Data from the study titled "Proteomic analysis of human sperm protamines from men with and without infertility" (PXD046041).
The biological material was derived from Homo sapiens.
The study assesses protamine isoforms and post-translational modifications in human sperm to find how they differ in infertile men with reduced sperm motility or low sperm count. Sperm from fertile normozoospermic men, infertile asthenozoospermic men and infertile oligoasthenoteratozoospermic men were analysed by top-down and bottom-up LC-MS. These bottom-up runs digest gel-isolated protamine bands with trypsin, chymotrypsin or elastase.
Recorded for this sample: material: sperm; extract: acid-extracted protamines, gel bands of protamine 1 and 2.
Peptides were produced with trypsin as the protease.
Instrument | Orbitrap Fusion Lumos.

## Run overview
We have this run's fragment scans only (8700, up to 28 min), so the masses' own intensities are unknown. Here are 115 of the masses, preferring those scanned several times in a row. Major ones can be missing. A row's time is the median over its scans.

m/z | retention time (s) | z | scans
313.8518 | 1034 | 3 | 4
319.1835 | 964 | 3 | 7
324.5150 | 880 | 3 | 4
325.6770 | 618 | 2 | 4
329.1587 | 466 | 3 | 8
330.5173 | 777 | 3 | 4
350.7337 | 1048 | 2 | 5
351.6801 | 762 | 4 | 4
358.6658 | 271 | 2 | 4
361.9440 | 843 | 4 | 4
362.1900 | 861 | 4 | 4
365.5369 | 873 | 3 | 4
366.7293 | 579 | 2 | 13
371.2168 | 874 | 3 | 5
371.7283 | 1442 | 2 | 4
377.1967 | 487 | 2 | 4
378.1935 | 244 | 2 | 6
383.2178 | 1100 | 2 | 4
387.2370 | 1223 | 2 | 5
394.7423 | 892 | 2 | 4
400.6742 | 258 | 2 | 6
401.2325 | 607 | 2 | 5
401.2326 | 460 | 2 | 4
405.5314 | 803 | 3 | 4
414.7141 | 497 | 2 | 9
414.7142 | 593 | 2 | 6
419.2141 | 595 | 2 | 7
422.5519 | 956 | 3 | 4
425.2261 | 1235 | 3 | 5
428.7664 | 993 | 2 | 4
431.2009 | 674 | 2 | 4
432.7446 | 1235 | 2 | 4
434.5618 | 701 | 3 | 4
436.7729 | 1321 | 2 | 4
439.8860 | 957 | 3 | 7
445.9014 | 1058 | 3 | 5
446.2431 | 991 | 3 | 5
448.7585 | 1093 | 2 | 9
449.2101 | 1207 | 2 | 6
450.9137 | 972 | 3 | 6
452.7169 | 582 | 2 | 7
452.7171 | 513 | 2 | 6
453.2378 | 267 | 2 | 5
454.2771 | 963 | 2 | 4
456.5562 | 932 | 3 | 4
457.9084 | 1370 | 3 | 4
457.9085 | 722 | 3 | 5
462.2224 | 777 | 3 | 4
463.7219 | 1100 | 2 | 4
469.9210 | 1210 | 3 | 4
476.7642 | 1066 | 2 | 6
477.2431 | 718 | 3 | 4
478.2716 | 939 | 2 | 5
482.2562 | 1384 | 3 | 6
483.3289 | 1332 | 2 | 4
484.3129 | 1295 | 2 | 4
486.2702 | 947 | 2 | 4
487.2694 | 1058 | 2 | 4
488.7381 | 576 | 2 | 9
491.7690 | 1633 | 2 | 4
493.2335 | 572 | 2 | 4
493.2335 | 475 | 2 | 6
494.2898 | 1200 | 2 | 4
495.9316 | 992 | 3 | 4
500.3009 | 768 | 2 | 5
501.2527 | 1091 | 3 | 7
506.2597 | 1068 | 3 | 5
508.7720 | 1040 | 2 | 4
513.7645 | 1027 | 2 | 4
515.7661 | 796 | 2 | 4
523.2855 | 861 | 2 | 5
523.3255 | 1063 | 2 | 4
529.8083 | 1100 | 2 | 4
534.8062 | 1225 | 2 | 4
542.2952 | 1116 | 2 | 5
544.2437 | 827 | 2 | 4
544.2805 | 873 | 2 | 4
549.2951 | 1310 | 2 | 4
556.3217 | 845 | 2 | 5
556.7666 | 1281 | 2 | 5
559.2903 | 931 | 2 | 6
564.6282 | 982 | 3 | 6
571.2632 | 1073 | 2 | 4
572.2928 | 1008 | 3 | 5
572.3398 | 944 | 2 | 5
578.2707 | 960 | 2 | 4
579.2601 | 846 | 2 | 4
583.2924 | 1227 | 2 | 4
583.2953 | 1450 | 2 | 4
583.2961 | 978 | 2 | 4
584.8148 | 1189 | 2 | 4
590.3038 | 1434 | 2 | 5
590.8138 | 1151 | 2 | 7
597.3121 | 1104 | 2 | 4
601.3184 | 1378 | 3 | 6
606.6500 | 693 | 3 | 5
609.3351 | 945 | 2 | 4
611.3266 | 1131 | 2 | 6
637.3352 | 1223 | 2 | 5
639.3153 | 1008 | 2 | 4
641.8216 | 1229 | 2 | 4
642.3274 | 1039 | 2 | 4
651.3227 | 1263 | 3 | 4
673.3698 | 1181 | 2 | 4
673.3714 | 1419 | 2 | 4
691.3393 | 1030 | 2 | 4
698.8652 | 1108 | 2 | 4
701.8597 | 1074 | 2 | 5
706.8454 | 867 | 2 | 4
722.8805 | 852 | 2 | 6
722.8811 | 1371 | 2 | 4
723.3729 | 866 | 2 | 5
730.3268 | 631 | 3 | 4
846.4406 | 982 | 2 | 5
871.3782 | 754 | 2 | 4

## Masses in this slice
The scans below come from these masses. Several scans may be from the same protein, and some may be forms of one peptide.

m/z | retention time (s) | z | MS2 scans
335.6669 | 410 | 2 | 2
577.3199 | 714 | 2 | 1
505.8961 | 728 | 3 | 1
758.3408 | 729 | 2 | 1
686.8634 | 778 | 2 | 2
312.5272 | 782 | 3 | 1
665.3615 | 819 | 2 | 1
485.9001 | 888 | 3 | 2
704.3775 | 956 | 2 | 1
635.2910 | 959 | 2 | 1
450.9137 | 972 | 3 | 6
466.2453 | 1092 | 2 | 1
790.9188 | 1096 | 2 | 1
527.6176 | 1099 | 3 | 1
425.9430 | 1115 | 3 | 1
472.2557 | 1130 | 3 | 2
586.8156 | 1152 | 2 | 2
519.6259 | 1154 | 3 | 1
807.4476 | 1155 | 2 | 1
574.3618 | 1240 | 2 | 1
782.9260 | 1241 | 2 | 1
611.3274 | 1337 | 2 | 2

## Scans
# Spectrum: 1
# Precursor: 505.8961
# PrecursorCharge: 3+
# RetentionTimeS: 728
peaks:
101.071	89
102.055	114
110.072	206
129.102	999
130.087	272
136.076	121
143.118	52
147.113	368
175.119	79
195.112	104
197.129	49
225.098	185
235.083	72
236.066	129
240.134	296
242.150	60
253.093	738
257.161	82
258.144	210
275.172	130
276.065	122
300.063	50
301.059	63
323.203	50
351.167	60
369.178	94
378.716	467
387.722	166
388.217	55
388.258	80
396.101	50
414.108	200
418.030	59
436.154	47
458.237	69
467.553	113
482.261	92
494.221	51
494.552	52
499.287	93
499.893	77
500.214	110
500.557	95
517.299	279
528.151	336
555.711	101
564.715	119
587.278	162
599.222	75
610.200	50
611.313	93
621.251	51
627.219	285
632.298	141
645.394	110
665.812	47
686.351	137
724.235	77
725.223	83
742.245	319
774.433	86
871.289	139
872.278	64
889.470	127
Proposed peptide: DHC[Carbamidomethyl]N[Deamidated]VDEKEIQK [very strong, 99%]
Source protein: Beta-defensin 129 (DEFB129, Q9H1M3)
Ions assigned:
147.113 y1
275.172 y2
388.258 y3
517.299 y4
645.394 y5
323.203 y5^2
774.433 y6
387.722 y6^2
889.470 y7
632.298 y10^2
467.553 y11^3
253.093 b2
528.151 b4
627.219 b5
742.245 b6
871.289 b7
564.715 b9^2
129.102 y1-H2O
130.087 y1-NH3
257.161 y2-H2O
258.144 y2-NH3
499.287 y4-H2O
378.716 y6-H2O^2
235.083 b2-H2O
724.235 b6-H2O
725.223 b6-NH3
555.711 b9-H2O^2
225.098 a2
599.222 a5
499.893 prec-H2O^3
242.150 IQ internal
276.065 C[Carbamidomethyl]N[Deamidated] internal
101.071 imm Q
102.055 imm E
110.072 imm H

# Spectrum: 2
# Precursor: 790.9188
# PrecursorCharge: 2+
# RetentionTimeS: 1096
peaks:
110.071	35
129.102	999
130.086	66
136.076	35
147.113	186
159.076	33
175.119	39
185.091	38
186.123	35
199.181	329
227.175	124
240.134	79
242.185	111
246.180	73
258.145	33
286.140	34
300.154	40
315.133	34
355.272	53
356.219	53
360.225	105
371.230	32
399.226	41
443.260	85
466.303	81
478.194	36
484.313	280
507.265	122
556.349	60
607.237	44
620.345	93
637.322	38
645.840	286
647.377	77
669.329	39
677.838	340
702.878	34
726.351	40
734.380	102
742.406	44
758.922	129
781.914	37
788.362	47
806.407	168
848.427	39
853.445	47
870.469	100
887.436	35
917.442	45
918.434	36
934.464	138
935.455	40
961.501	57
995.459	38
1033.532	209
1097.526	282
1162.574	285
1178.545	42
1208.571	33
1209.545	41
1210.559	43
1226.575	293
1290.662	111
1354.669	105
Proposed peptide: LLKEYQE[Carbamidomethyl]LM[Oxidation]NVK [strong, 90%]
Source protein: Keratin, type II cytoskeletal 6A (KRT6A, P02538) (or a close relative), a common contaminant
Ions assigned:
147.113 y1
246.180 y2
360.225 y3
507.265 y4
620.345 y5
806.407 y6
934.464 y7
1097.526 y8
1226.575 y9
1354.669 y10
677.838 y10^2
734.380 y11^2
227.175 b2
355.272 b3
484.313 b4
647.377 b5
961.501 b7
129.102 y1-H2O
130.086 y1-NH3
443.260 y4-CH4SO
556.349 y5-CH4SO
742.406 y6-CH4SO
870.469 y7-CH4SO
917.442 y7-NH3
1033.532 y8-CH4SO
1162.574 y9-CH4SO
1208.571 y9-H2O
1209.545 y9-NH3
1290.662 y10-CH4SO
645.840 y10-CH4SO^2
669.329 y10-NH3^2
466.303 b4-H2O
199.181 a2
758.922 prec-CH4SO^2
781.914 prec-H2O^2
240.134 KE-H2O internal
242.185 LK internal
258.145 KE internal
300.154 E[Carbamidomethyl]L internal
315.133 QE[Carbamidomethyl] internal
371.230 LKE internal
478.194 YQE[Carbamidomethyl] internal
607.237 EYQE[Carbamidomethyl] internal
136.076 imm Y
1210.559 y9-NH3+i

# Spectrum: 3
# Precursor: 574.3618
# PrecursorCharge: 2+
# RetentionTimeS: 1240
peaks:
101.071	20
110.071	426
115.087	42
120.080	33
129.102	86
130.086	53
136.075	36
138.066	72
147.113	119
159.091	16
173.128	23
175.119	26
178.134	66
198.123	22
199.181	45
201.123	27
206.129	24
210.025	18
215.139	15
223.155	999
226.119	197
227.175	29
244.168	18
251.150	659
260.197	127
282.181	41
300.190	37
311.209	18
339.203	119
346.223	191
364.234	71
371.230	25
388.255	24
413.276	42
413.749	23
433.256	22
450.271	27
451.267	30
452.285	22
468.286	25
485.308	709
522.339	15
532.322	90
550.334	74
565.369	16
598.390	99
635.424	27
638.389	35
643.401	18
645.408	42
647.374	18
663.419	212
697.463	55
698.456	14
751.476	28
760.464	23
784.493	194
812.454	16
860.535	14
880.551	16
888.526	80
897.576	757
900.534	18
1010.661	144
Proposed peptide: HILSVLPQIK [very strong, 99%]
Source protein: Beta-defensin 129 (DEFB129, Q9H1M3)
Ions assigned:
147.113 y1
260.197 y2
388.255 y3
485.308 y4
598.390 y5
697.463 y6
784.493 y7
897.576 y8
1010.661 y9
251.150 b2
364.234 b3
451.267 b4
550.334 b5
663.419 b6
760.464 b7
888.526 b8
129.102 y1-H2O
130.086 y1-NH3
371.230 y3-NH3
468.286 y4-NH3
880.551 y8-NH3
346.223 b3-H2O
433.256 b4-H2O
532.322 b5-H2O
645.408 b6-H2O
223.155 a2
522.339 a5
635.424 a6
860.535 a8
173.128 LS-CO internal
198.123 PQ-CO internal
199.181 IL-CO internal
201.123 LS internal
226.119 PQ internal
227.175 IL internal
282.181 LSV-H2O internal
300.190 LSV internal
339.203 LPQ internal
413.276 ILSV internal
452.285 LPQI internal
101.071 imm Q
110.071 imm H

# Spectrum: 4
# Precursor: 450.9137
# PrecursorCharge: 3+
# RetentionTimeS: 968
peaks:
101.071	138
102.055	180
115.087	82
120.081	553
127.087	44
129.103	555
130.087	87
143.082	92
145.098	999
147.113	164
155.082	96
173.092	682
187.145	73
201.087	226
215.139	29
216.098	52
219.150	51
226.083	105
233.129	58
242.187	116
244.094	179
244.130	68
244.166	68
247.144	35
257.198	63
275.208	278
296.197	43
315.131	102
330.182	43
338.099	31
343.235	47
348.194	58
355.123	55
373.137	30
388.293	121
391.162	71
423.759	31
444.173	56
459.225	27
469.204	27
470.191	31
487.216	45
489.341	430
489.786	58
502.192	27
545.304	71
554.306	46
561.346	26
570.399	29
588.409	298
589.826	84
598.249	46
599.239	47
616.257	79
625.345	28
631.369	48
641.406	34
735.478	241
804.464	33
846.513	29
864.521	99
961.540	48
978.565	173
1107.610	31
Proposed peptide: TAAENEFVTLKK [very strong, 99%]
Source protein: Keratin, type II cytoskeletal 6A (KRT6A, P02538) (or a close relative), a common contaminant
Ions assigned:
147.113 y1
275.208 y2
388.293 y3
489.341 y4
588.409 y5
735.478 y6
864.521 y7
978.565 y8
489.786 y8^2
1107.610 y9
554.306 y9^2
589.826 y10^2
625.345 y11^2
173.092 b2
244.130 b3
487.216 b5
616.257 b6
129.103 y1-H2O
130.087 y1-NH3
257.198 y2-H2O
570.399 y5-H2O
846.513 y7-H2O
423.759 y7-H2O^2
961.540 y8-NH3
545.304 y9-H2O^2
155.082 b2-H2O
469.204 b5-H2O
470.191 b5-NH3
598.249 b6-H2O
145.098 a2
115.087 AA-CO internal
143.082 AA internal
187.145 TL-CO internal
201.087 AE internal
215.139 TL internal
216.098 EN-CO internal
219.150 FV-CO internal
226.083 EN-H2O internal
242.187 LK internal
244.094 EN internal
247.144 FV internal
315.131 AEN internal
330.182 FVT-H2O internal
343.235 TLK internal
348.194 FVT internal
355.123 ENE-H2O internal
373.137 ENE internal
391.162 NEF internal
444.173 AENE internal
102.055 imm E
120.081 imm F

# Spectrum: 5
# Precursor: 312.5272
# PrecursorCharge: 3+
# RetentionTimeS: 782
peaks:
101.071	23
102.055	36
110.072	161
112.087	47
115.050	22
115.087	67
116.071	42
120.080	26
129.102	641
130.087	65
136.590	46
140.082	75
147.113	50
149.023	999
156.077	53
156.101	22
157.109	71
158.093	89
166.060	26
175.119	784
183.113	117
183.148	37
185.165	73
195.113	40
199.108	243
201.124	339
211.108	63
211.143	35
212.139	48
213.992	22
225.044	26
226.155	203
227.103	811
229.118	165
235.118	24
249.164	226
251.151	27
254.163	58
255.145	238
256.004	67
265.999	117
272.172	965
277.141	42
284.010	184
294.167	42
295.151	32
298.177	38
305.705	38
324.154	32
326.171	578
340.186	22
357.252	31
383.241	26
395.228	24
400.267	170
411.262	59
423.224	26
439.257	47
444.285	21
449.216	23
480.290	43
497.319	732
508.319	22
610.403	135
Proposed peptide: PEVLPKPR [very strong, 99%]
Source protein: Cytochrome c oxidase subunit 6C (COX6C, P09669)
Ions assigned:
175.119 y1
272.172 y2
136.590 y2^2
400.267 y3
497.319 y4
249.164 y4^2
610.403 y5
305.705 y5^2
227.103 b2
326.171 b3
439.257 b4
157.109 y1-H2O
158.093 y1-NH3
254.163 y2-H2O
255.145 y2-NH3
383.241 y3-NH3
480.290 y4-NH3
199.108 a2
298.177 a3
411.262 a4
183.148 LP-CO internal
201.124 EV-CO internal
211.108 EV-H2O internal
211.143 LP internal
226.155 PK internal
229.118 EV internal
102.055 imm E
112.087 imm R-NH3

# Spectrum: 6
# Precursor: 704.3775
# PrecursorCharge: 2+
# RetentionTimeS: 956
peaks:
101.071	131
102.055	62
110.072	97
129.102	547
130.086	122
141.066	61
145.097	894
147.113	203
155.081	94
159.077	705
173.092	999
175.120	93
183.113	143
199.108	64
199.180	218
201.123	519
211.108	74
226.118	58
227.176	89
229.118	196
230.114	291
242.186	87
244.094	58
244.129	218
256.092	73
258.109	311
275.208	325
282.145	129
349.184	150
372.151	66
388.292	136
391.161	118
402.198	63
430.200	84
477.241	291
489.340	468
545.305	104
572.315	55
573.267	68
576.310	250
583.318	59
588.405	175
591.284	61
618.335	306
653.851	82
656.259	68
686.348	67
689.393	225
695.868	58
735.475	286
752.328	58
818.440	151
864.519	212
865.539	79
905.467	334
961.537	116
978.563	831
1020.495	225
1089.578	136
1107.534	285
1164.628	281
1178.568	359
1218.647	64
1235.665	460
Relative to scan 4, this peptide measures about 57.02 Da heavier. The peaks in common include that scan's y1, y2, y3, y4, y5, y6, y7 and y8. Shifted by that mass, divided by the ion's charge: that scan's y9 to 1164.628, y10^2 to 618.335, y11^2 to 653.851.
Proposed peptide: TAAE[Carbamidomethyl]NEFVTLKK [strong, 90%]
Source protein: Keratin, type II cytoskeletal 6A (KRT6A, P02538) (or a close relative), a common contaminant
Ions assigned:
147.113 y1
275.208 y2
388.292 y3
489.340 y4
588.405 y5
735.475 y6
864.519 y7
978.563 y8
1164.628 y9
1235.665 y10
618.335 y10^2
653.851 y11^2
173.092 b2
244.129 b3
129.102 y1-H2O
130.086 y1-NH3
961.537 y8-NH3
1218.647 y10-NH3
155.081 b2-H2O
226.118 b3-H2O
656.259 b6-NH3
145.097 a2
695.868 prec-NH3^2
183.113 VT-H2O internal
201.123 VT internal
230.114 AE[Carbamidomethyl]-CO internal
242.186 LK internal
244.094 NE internal
258.109 AE[Carbamidomethyl] internal
372.151 AE[Carbamidomethyl]N internal
391.161 NEF internal
102.055 imm E

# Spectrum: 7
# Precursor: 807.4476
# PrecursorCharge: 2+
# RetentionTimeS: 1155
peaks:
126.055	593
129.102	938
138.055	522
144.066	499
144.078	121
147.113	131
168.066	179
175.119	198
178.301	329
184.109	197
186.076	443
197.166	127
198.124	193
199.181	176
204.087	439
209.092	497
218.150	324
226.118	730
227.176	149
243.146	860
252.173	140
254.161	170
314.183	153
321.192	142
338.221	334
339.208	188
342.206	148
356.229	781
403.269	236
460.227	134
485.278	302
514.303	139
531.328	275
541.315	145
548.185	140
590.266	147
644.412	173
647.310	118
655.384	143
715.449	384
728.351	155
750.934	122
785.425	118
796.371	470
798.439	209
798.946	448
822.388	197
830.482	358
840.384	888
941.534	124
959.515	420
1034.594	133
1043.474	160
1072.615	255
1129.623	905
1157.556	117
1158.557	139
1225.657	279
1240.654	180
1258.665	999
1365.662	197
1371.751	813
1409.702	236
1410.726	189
Proposed peptide: NKLEGLEDALQK[Carbamidomethyl]AK [strong, 90%]
Source protein: Keratin, type II cytoskeletal 6A (KRT6A, P02538) (or a close relative), a common contaminant
Ions assigned:
147.113 y1
218.150 y2
403.269 y3
531.328 y4
644.412 y5
715.449 y6
830.482 y7
959.515 y8
1072.615 y9
1129.623 y10
1258.665 y11
1371.751 y12
243.146 b2
356.229 b3
485.278 b4
655.384 b6
129.102 y1-H2O
514.303 y4-NH3
1240.654 y11-H2O
226.118 b2-NH3
338.221 b3-H2O
339.208 b3-NH3
798.439 prec-H2O^2
798.946 prec-NH3^2
314.183 QK[Carbamidomethyl] internal

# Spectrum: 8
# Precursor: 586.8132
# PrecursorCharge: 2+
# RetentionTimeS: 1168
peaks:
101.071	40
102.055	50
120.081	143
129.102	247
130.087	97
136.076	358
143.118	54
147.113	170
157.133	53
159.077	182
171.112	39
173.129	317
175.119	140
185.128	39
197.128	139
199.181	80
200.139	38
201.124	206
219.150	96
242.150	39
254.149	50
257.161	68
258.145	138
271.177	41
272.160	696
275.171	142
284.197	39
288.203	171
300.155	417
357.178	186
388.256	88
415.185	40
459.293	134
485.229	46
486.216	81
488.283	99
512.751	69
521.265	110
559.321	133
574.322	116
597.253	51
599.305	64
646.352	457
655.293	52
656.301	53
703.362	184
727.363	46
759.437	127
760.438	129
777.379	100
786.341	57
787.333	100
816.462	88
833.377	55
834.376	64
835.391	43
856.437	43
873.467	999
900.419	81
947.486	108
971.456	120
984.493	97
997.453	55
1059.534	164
Proposed peptide: LE[Carbamidomethyl]GLEDALQK [strong, 90%]
Source protein: Keratin, type II cytoskeletal 6A (KRT6A, P02538) (or a close relative), a common contaminant
Ions assigned:
147.113 y1
275.171 y2
388.256 y3
459.293 y4
574.322 y5
703.362 y6
873.467 y8
1059.534 y9
300.155 b2
357.178 b3
599.305 b5
129.102 y1-H2O
130.087 y1-NH3
257.161 y2-H2O
258.145 y2-NH3
856.437 y8-NH3
521.265 y9-H2O^2
272.160 a2
143.118 GL-CO internal
157.133 AL-CO internal
171.112 GL internal
185.128 AL internal
242.150 LQ internal
415.185 GLED internal
101.071 imm Q
102.055 imm E

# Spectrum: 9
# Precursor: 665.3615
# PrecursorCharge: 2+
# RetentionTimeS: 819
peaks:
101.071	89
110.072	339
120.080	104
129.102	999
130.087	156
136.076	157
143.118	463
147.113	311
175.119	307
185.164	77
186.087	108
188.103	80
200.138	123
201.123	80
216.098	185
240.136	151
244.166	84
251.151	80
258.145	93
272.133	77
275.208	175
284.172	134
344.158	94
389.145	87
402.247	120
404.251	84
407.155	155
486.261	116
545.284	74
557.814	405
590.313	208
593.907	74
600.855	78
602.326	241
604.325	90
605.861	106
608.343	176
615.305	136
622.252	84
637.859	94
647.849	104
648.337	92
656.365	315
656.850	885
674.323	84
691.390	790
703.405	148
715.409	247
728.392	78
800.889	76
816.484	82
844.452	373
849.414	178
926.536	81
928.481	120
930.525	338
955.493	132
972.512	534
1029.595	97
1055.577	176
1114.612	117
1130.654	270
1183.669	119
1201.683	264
Proposed peptide: NTK[Methyl]QEIAEINR [strong, 90%]
Source protein: Keratin, type II cytoskeletal 6A (KRT6A, P02538) (or a close relative), a common contaminant
Ions assigned:
175.119 y1
402.247 y3
602.326 y5
715.409 y6
844.452 y7
972.512 y8
1114.612 y9
557.814 y9^2
608.343 y10^2
216.098 b2
615.305 b5
728.392 b6
928.481 b8
272.133 y2-NH3
955.493 y8-NH3
188.103 a2
656.850 prec-NH3^2
101.071 imm Q

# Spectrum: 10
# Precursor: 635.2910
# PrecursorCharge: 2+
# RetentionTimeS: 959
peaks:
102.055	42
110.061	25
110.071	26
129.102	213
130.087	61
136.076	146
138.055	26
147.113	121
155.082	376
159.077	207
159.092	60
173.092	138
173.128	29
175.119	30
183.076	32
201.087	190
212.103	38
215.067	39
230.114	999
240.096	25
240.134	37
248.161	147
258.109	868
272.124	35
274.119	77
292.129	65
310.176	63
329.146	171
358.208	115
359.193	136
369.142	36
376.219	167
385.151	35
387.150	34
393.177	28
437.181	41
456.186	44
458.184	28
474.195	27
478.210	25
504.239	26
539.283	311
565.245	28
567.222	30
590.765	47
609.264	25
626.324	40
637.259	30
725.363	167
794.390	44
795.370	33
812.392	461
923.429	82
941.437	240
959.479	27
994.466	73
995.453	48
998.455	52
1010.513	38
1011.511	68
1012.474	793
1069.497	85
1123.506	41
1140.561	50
Proposed peptide: AE[Carbamidomethyl]AESWYQTK [moderate, 65%]
Source protein: Keratin, type II cytoskeletal 6A (KRT6A, P02538) (or a close relative), a common contaminant, if the peptide is right
Ions assigned:
147.113 y1
248.161 y2
376.219 y3
539.283 y4
725.363 y5
812.392 y6
941.437 y7
1012.474 y8
258.109 b2
329.146 b3
458.184 b4
129.102 y1-H2O
130.087 y1-NH3
358.208 y3-H2O
359.193 y3-NH3
794.390 y6-H2O
795.370 y6-NH3
923.429 y7-H2O
994.466 y8-H2O
995.453 y8-NH3
590.765 y9-H2O^2
240.096 b2-H2O
230.114 a2
173.092 AE-CO internal
183.076 AE-H2O internal
201.087 AE internal
274.119 SW internal
292.129 YQ internal
369.142 E[Carbamidomethyl]AE-H2O internal
387.150 E[Carbamidomethyl]AE internal
393.177 YQT internal
437.181 SWY internal
474.195 AESW internal
478.210 WYQ internal
565.245 SWYQ internal
102.055 imm E
136.076 imm Y
159.092 imm W

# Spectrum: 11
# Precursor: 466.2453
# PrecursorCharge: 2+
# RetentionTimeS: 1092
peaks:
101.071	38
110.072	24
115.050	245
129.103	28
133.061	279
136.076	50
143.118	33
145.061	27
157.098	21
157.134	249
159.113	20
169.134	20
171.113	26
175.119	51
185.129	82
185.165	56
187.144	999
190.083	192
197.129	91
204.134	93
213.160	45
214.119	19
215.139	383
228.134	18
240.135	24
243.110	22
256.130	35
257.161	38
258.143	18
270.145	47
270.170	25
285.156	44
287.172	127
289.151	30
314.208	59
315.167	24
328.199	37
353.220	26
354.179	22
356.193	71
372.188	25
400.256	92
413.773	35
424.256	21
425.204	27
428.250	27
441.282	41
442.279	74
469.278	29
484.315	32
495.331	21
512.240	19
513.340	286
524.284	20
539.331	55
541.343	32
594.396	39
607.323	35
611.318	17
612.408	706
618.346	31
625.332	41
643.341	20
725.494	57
Proposed peptide: AIGGGLSSVGGG [very strong, 99%]
Source protein: Keratin, type II cytoskeletal 6A (KRT6A, P02538) (or a close relative), a common contaminant
Ions assigned:
133.061 y2
190.083 y3
289.151 y4
185.129 b2
356.193 b5
469.278 b6
643.341 b8
115.050 y2-H2O
625.332 b8-H2O
157.134 a2
328.199 a5
441.282 a6

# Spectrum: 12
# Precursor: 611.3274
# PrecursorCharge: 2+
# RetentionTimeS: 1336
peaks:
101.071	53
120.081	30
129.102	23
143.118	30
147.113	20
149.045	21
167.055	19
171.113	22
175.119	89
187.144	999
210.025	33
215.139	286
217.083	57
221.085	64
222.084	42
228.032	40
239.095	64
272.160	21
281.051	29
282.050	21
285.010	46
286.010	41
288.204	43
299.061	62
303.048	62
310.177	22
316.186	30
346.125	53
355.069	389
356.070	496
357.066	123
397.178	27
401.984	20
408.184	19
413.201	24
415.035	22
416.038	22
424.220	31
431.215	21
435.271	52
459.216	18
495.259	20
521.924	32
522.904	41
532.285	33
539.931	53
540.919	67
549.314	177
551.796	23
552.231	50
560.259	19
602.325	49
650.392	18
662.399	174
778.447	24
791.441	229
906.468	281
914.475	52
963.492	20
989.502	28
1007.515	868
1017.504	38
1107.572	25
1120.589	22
Proposed peptide: TLTDEINFLR [very strong, 99%]
Source protein: Keratin, type II cytoskeletal 6A (KRT6A, P02538) (or a close relative), a common contaminant
Ions assigned:
175.119 y1
288.204 y2
435.271 y3
549.314 y4
662.399 y5
791.441 y6
906.468 y7
1007.515 y8
1120.589 y9
215.139 b2
316.186 b3
431.215 b4
560.259 b5
532.285 y4-NH3
989.502 y8-H2O
495.259 y8-H2O^2
551.796 y9-H2O^2
413.201 b4-H2O
187.144 a2
602.325 prec-H2O^2
217.083 TD internal
346.125 TDE internal
120.081 imm F

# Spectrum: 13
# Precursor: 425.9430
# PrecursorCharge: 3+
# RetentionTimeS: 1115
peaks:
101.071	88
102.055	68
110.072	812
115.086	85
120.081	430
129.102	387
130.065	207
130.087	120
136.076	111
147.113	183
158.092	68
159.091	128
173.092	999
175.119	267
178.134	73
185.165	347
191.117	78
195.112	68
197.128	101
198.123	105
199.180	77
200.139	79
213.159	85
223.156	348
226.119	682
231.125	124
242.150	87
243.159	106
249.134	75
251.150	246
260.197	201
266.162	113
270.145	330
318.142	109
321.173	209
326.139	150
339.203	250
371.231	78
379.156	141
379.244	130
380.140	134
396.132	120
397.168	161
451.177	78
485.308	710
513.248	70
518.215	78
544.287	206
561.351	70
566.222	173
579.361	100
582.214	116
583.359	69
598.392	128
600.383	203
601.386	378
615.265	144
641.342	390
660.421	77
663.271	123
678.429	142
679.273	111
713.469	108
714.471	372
Relative to scan 3, this peptide measures about 128.10 Da heavier. The peaks in common include scan 3's y1, y2, y4 and y5. Shifted by that mass: that scan's b2 to 379.244 (b3 here), b4 to 579.361 (b5 here), b5 to 678.429 (b6 here).
Proposed peptide: KHILSVLPQIK [very strong, 99%]
Source protein: Beta-defensin 129 (DEFB129, Q9H1M3)
Ions assigned:
147.113 y1
260.197 y2
485.308 y4
243.159 y4^2
598.392 y5
266.162 b2
379.244 b3
579.361 b5
678.429 b6
129.102 y1-H2O
130.087 y1-NH3
371.231 y3-NH3
249.134 b2-NH3
561.351 b5-H2O
660.421 b6-H2O
339.203 LPQ internal
101.071 imm Q
110.072 imm H

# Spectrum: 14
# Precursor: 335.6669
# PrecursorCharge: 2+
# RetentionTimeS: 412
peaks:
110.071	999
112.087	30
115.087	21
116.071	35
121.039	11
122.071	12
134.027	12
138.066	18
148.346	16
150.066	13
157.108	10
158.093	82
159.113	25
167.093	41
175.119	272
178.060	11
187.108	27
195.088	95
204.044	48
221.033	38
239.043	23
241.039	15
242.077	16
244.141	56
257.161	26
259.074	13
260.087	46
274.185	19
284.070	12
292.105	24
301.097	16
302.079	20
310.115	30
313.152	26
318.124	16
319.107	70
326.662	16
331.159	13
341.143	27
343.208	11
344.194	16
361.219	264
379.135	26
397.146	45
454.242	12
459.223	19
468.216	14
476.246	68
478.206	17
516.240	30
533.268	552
Proposed peptide: unknown

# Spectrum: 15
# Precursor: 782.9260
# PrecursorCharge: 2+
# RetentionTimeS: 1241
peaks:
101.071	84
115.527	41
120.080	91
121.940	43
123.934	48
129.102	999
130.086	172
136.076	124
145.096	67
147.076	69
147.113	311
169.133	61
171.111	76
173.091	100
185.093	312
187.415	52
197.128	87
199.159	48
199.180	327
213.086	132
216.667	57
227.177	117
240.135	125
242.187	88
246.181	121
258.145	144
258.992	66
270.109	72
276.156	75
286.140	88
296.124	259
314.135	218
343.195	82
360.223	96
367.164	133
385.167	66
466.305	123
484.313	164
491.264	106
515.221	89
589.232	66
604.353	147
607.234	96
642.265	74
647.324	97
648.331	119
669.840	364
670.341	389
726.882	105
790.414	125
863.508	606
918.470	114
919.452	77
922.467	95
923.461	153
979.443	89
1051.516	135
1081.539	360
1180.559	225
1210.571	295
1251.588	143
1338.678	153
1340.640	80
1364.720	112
Relative to scan 2, the neutral mass is about 15.99 Da lighter. Recurring here: scan 2's b2, b4, y1, y2 and y3. Shifted by that mass: scan 2's y5 to 604.353, y6 to 790.414, y7 to 918.470, y8 to 1081.539, y9 to 1210.571.
Proposed peptide: LLKEYQE[Carbamidomethyl]LMNVK [strong, 90%]
Source protein: Keratin, type II cytoskeletal 6A (KRT6A, P02538) (or a close relative), a common contaminant
Ions assigned:
147.113 y1
246.181 y2
360.223 y3
491.264 y4
604.353 y5
790.414 y6
918.470 y7
1081.539 y8
1210.571 y9
1338.678 y10
669.840 y10^2
227.177 b2
484.313 b4
129.102 y1-H2O
130.086 y1-NH3
343.195 y3-NH3
466.305 b4-H2O
199.180 a2
607.234 EYQE[Carbamidomethyl] internal
101.071 imm Q
136.076 imm Y
670.341 y10^2+i

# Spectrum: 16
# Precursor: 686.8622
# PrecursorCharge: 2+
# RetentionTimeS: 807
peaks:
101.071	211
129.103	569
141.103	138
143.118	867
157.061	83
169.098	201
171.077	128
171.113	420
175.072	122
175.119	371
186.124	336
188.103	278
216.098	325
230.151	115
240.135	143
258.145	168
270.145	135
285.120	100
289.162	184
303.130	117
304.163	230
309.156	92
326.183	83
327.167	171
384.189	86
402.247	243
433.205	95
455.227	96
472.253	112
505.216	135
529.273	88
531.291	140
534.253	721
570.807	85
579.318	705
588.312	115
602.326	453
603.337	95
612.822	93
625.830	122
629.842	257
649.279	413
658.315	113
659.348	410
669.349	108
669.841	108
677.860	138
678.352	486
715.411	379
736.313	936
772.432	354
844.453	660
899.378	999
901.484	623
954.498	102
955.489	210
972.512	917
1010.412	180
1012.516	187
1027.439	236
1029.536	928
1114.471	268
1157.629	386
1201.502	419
Relative to scan 9, this peptide measures about 43.00 Da heavier. The peaks in common include that scan's b2, y1, y3, y5 and y6. Shifted by that mass, divided by the ion's charge: that scan's b5 to 658.315, y9 to 1157.629, y9^2 to 579.318, y10^2 to 629.842.
Proposed peptide: NTKQE[Carbamidomethyl]IAEINR [weak, 50%]; else NTK[Carbamidomethyl]QEIAEINR [very weak, 20%]
The peaks do not settle the modification site.
Source protein: Keratin, type II cytoskeletal 6A (KRT6A, P02538) (or a close relative), a common contaminant, if the peptide is right
Ions assigned (first sequence):
175.119 y1
289.162 y2
402.247 y3
531.291 y4
602.326 y5
715.411 y6
1029.536 y8
1157.629 y9
579.318 y9^2
629.842 y10^2
216.098 b2
472.253 b4
658.315 b5
1012.516 y8-NH3
570.807 y9-NH3^2
326.183 b3-H2O
327.167 b3-NH3
455.227 b4-NH3
188.103 a2
677.860 prec-H2O^2
678.352 prec-NH3^2
101.071 imm Q

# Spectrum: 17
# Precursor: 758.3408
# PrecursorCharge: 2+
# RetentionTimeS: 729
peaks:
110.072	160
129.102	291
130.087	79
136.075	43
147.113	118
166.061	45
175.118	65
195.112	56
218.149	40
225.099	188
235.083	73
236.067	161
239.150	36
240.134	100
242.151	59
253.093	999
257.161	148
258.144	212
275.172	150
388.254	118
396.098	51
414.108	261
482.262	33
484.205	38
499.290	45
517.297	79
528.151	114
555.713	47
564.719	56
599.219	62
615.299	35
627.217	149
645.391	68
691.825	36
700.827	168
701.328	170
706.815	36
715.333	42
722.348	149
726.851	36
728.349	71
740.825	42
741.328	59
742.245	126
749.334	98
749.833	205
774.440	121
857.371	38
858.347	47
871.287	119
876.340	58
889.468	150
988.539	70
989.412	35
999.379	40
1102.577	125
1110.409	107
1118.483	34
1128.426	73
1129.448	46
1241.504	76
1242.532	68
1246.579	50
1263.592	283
The same neutral mass as scan 1, at another charge and at about the same time. Shared peaks include that scan's b9^2, y1, y2, y3, y4, y5, y6 and y7.
Proposed peptide: DHC[Carbamidomethyl]N[Deamidated]VDEKEIQK [very strong, 99%]
Source protein: Beta-defensin 129 (DEFB129, Q9H1M3)
Ions assigned:
147.113 y1
275.172 y2
388.254 y3
517.297 y4
645.391 y5
774.440 y6
889.468 y7
988.539 y8
1263.592 y10
700.827 y11^2
253.093 b2
528.151 b4
627.217 b5
742.245 b6
871.287 b7
999.379 b8
1128.426 b9
564.719 b9^2
1241.504 b10
129.102 y1-H2O
130.087 y1-NH3
257.161 y2-H2O
258.144 y2-NH3
499.290 y4-H2O
1246.579 y10-NH3
691.825 y11-H2O^2
235.083 b2-H2O
1110.409 b9-H2O
555.713 b9-H2O^2
225.099 a2
749.334 prec-H2O^2
749.833 prec-NH3^2
242.151 IQ internal
110.072 imm H
701.328 y11^2+i

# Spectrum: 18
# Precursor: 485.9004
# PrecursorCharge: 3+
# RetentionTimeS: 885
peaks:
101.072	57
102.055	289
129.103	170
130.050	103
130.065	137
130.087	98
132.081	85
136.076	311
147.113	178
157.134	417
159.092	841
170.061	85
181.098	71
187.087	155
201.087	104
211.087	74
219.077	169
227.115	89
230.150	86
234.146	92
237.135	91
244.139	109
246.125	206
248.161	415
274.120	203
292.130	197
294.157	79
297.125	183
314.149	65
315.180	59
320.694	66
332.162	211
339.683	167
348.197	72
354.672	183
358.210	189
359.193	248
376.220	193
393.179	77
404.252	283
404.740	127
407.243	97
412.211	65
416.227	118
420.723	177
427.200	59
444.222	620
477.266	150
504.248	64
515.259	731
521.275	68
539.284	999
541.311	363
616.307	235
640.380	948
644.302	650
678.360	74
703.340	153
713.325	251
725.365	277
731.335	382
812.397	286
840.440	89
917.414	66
Proposed peptide: SRAEAESWYQTK [very strong, 99%]
Source protein: Keratin, type II cytoskeletal 6A (KRT6A, P02538) (or a close relative), a common contaminant
Ions assigned:
147.113 y1
248.161 y2
376.220 y3
539.284 y4
725.365 y5
812.397 y6
244.139 b2
315.180 b3
444.222 b4
515.259 b5
644.302 b6
731.335 b7
917.414 b8
129.103 y1-H2O
130.087 y1-NH3
230.150 y2-H2O
358.210 y3-H2O
359.193 y3-NH3
521.275 y4-H2O
354.672 y5-NH3^2
227.115 b2-NH3
427.200 b4-NH3
713.325 b7-H2O
416.227 a4
616.307 a6
703.340 a7
201.087 AE internal
246.125 SW-CO internal
274.120 SW internal
292.130 YQ internal
393.179 YQT internal
101.072 imm Q
102.055 imm E
136.076 imm Y
159.092 imm W

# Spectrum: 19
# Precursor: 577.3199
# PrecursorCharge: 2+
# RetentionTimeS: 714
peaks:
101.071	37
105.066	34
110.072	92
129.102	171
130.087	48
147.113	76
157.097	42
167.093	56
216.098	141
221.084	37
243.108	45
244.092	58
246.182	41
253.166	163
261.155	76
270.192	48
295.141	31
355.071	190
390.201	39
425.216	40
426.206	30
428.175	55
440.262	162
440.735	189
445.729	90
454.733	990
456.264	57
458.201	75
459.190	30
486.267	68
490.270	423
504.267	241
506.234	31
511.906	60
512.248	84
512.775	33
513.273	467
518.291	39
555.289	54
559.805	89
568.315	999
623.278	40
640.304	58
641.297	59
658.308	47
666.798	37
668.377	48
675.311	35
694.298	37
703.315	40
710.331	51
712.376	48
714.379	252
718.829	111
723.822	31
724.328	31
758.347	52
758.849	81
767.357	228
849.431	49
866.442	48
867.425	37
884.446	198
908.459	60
Proposed peptide: LRSEIDH[Carbamidomethyl]VK [strong, 90%]
Source protein: Keratin, type II cytoskeletal 6A (KRT6A, P02538) (or a close relative), a common contaminant
Ions assigned:
147.113 y1
246.182 y2
440.262 y3
555.289 y4
668.377 y5
884.446 y7
270.192 b2
486.267 b4
714.379 b6
908.459 b7
454.733 b7^2
504.267 b8^2
129.102 y1-H2O
130.087 y1-NH3
866.442 y7-H2O
867.425 y7-NH3
253.166 b2-NH3
445.729 b7-H2O^2
568.315 prec-H2O^2
110.072 imm H

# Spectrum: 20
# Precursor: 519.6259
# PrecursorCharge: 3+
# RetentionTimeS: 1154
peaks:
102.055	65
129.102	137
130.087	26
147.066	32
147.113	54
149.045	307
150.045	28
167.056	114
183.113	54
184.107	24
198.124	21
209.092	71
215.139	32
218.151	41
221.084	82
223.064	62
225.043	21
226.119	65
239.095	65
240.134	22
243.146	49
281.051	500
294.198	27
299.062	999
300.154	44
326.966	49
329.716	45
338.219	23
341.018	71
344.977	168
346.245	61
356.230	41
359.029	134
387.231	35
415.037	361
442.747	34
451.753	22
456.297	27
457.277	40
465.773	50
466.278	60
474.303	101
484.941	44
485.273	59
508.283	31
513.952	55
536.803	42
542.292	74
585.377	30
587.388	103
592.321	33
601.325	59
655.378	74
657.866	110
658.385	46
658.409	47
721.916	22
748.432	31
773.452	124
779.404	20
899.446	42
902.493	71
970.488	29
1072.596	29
Relative to scan 7, the neutral mass is about 57.02 Da lighter. Recurring here: that scan's b2, b3, b4, b6, y1 and y2. Shifted by that mass: scan 7's y3 to 346.245, y4 to 474.303, y5 to 587.388, y7 to 773.452, y8 to 902.493.
Proposed peptide: NKLEGLEDALQKAK [very strong, 99%]
Source protein: Keratin, type II cytoskeletal 6A (KRT6A, P02538) (or a close relative), a common contaminant
Ions assigned:
147.113 y1
218.151 y2
346.245 y3
474.303 y4
587.388 y5
294.198 y5^2
329.716 y6^2
773.452 y7
387.231 y7^2
902.493 y8
451.753 y8^2
1072.596 y10
536.803 y10^2
601.325 y11^2
657.866 y12^2
721.916 y13^2
243.146 b2
356.230 b3
485.273 b4
542.292 b5
655.378 b6
899.446 b8
970.488 b9
129.102 y1-H2O
130.087 y1-NH3
457.277 y4-NH3
442.747 y8-H2O^2
592.321 y11-H2O^2
226.119 b2-NH3
338.219 b3-H2O
513.952 prec-NH3^3
300.154 LEG internal
102.055 imm E

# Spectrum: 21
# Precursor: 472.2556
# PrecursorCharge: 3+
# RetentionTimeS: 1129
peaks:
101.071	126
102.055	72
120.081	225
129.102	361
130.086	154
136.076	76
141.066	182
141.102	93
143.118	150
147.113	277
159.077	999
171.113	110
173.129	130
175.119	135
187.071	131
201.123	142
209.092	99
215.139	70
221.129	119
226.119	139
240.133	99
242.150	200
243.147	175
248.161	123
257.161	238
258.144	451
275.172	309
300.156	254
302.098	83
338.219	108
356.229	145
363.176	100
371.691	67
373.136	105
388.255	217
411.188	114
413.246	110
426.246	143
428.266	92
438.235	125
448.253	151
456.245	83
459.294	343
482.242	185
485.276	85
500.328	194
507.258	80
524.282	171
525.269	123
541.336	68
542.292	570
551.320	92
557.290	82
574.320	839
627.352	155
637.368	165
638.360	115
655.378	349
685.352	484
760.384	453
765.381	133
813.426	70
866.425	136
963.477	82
Relative to scan 20, this peptide measures about 142.11 Da lighter. Shared peaks include scan 20's b2, b3, b4, b5, b6 and y1. Shifted by that mass: scan 20's y8 to 760.384 (y6 here).
Proposed peptide: NKLEGLE[Carbamidomethyl]DALQK [strong, 90%]
Source protein: Keratin, type II cytoskeletal 6A (KRT6A, P02538) (or a close relative), a common contaminant
Ions assigned:
147.113 y1
275.172 y2
388.255 y3
459.294 y4
574.320 y5
760.384 y6
243.147 b2
356.229 b3
485.276 b4
542.292 b5
655.378 b6
129.102 y1-H2O
130.086 y1-NH3
257.161 y2-H2O
258.144 y2-NH3
557.290 y5-NH3
371.691 y6-H2O^2
226.119 b2-NH3
338.219 b3-H2O
524.282 b5-H2O
525.269 b5-NH3
637.368 b6-H2O
143.118 GL-CO internal
159.077 EG-CO internal
171.113 GL internal
187.071 EG internal
242.150 LQ internal
300.156 LE[Carbamidomethyl] internal
302.098 E[Carbamidomethyl]D internal
373.136 E[Carbamidomethyl]DA internal
101.071 imm Q
102.055 imm E

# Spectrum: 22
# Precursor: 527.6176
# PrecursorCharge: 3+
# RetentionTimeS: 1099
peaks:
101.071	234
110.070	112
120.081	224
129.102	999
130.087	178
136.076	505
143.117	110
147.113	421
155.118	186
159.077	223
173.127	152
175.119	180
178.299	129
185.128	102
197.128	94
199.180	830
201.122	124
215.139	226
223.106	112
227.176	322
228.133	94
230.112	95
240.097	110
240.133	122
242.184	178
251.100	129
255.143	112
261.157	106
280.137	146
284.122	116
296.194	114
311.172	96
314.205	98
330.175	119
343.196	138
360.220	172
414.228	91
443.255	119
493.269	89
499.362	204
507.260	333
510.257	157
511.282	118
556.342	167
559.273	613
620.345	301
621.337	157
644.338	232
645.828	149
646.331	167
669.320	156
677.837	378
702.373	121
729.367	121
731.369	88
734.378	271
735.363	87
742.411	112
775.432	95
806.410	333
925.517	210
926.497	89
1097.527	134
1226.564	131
Same neutral mass as scan 2, in a different charge state and at about the same time. Recurring here: scan 2's y3, y4, y5, y6, y8, y9, y10^2 and y11^2.
Proposed peptide: LLKEYQE[Carbamidomethyl]LM[Oxidation]NVK [strong, 90%]
Source protein: Keratin, type II cytoskeletal 6A (KRT6A, P02538) (or a close relative), a common contaminant
Ions assigned:
147.113 y1
360.220 y3
507.260 y4
620.345 y5
806.410 y6
1097.527 y8
1226.564 y9
677.837 y10^2
734.378 y11^2
227.176 b2
775.432 b6
129.102 y1-H2O
130.087 y1-NH3
343.196 y3-NH3
556.342 y5-CH4SO
742.411 y6-CH4SO
669.320 y10-NH3^2
199.180 a2
101.071 imm Q
136.076 imm Y

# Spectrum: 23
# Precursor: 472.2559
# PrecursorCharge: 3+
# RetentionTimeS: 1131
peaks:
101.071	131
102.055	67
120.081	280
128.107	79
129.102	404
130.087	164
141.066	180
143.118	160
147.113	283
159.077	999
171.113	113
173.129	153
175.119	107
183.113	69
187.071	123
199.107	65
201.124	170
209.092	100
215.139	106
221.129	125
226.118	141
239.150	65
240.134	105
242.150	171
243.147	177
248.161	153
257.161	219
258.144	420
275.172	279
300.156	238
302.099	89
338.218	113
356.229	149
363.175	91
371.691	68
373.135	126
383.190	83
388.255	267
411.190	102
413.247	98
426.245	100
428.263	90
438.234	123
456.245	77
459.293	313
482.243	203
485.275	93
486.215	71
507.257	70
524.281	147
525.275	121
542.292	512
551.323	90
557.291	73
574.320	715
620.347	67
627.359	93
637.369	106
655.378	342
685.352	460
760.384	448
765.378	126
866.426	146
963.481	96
The same precursor as scan 21 and at about the same time. Shared peaks include scan 21's b5, b6, y1, y2, y3, y4, y5 and y6.
Proposed peptide: NKLEGLE[Carbamidomethyl]DALQK [moderate, 75%]
Source protein: Keratin, type II cytoskeletal 6A (KRT6A, P02538) (or a close relative), a common contaminant, if the peptide is right
Ions assigned:
147.113 y1
275.172 y2
388.255 y3
459.293 y4
574.320 y5
760.384 y6
243.147 b2
356.229 b3
485.275 b4
542.292 b5
655.378 b6
129.102 y1-H2O
130.087 y1-NH3
257.161 y2-H2O
258.144 y2-NH3
557.291 y5-NH3
371.691 y6-H2O^2
226.118 b2-NH3
338.218 b3-H2O
524.281 b5-H2O
637.369 b6-H2O
143.118 GL-CO internal
159.077 EG-CO internal
171.113 GL internal
187.071 EG internal
242.150 LQ internal
300.156 LE[Carbamidomethyl] internal
302.099 E[Carbamidomethyl]D internal
373.135 E[Carbamidomethyl]DA internal
101.071 imm Q
102.055 imm E

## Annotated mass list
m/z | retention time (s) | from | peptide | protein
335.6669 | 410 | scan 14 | no label | -
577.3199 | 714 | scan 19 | LRSEIDH[Carbamidomethyl]VK | KRT6A (or a close relative), a contaminant
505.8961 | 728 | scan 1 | DHC[Carbamidomethyl]N[Deamidated]VDEKEIQK | DEFB129
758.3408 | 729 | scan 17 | DHC[Carbamidomethyl]N[Deamidated]VDEKEIQK | DEFB129
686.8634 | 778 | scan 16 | NTKQE[Carbamidomethyl]IAEINR (uncertain) | KRT6A (or a close relative), a contaminant, if the peptide is right
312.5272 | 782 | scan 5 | PEVLPKPR | COX6C
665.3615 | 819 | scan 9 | NTK[Methyl]QEIAEINR | KRT6A (or a close relative), a contaminant
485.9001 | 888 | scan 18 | SRAEAESWYQTK | KRT6A (or a close relative), a contaminant
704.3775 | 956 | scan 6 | TAAE[Carbamidomethyl]NEFVTLKK | KRT6A (or a close relative), a contaminant
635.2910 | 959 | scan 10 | AE[Carbamidomethyl]AESWYQTK (uncertain) | KRT6A (or a close relative), a contaminant, if the peptide is right
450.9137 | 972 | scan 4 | TAAENEFVTLKK | KRT6A (or a close relative), a contaminant
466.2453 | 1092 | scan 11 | AIGGGLSSVGGG | KRT6A (or a close relative), a contaminant
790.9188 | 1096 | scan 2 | LLKEYQE[Carbamidomethyl]LM[Oxidation]NVK | KRT6A (or a close relative), a contaminant
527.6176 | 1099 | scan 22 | LLKEYQE[Carbamidomethyl]LM[Oxidation]NVK | KRT6A (or a close relative), a contaminant
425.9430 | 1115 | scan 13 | KHILSVLPQIK | DEFB129
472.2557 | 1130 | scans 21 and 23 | NKLEGLE[Carbamidomethyl]DALQK | KRT6A (or a close relative), a contaminant
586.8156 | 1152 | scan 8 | LE[Carbamidomethyl]GLEDALQK | KRT6A (or a close relative), a contaminant
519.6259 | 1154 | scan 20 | NKLEGLEDALQKAK | KRT6A (or a close relative), a contaminant
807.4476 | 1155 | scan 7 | NKLEGLEDALQK[Carbamidomethyl]AK | KRT6A (or a close relative), a contaminant
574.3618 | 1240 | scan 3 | HILSVLPQIK | DEFB129
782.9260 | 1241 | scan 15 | LLKEYQE[Carbamidomethyl]LMNVK | KRT6A (or a close relative), a contaminant
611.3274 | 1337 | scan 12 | TLTDEINFLR | KRT6A (or a close relative), a contaminant

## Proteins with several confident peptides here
- Scans 1, 3, 13 and 17: 3 peptides of Beta-defensin 129 (DEFB129, Q9H1M3). These scans cover residues 36-47 and 96-106 of its 183 residues.
- Scans 2, 4, 6, 7, 8, 9, 11, 12, 15, 18, 19, 20, 21 and 22: 10 peptides of Keratin, type II cytoskeletal 6A (KRT6A, P02538), a common contaminant. These scans cover residues 261-272, 290-299, 348-359, 376-386, 391-399, 425-438, 444-455 and 534-545 of its 564 residues. Each could also come from a close relative. Scans 10, 16 and 23 may belong here too.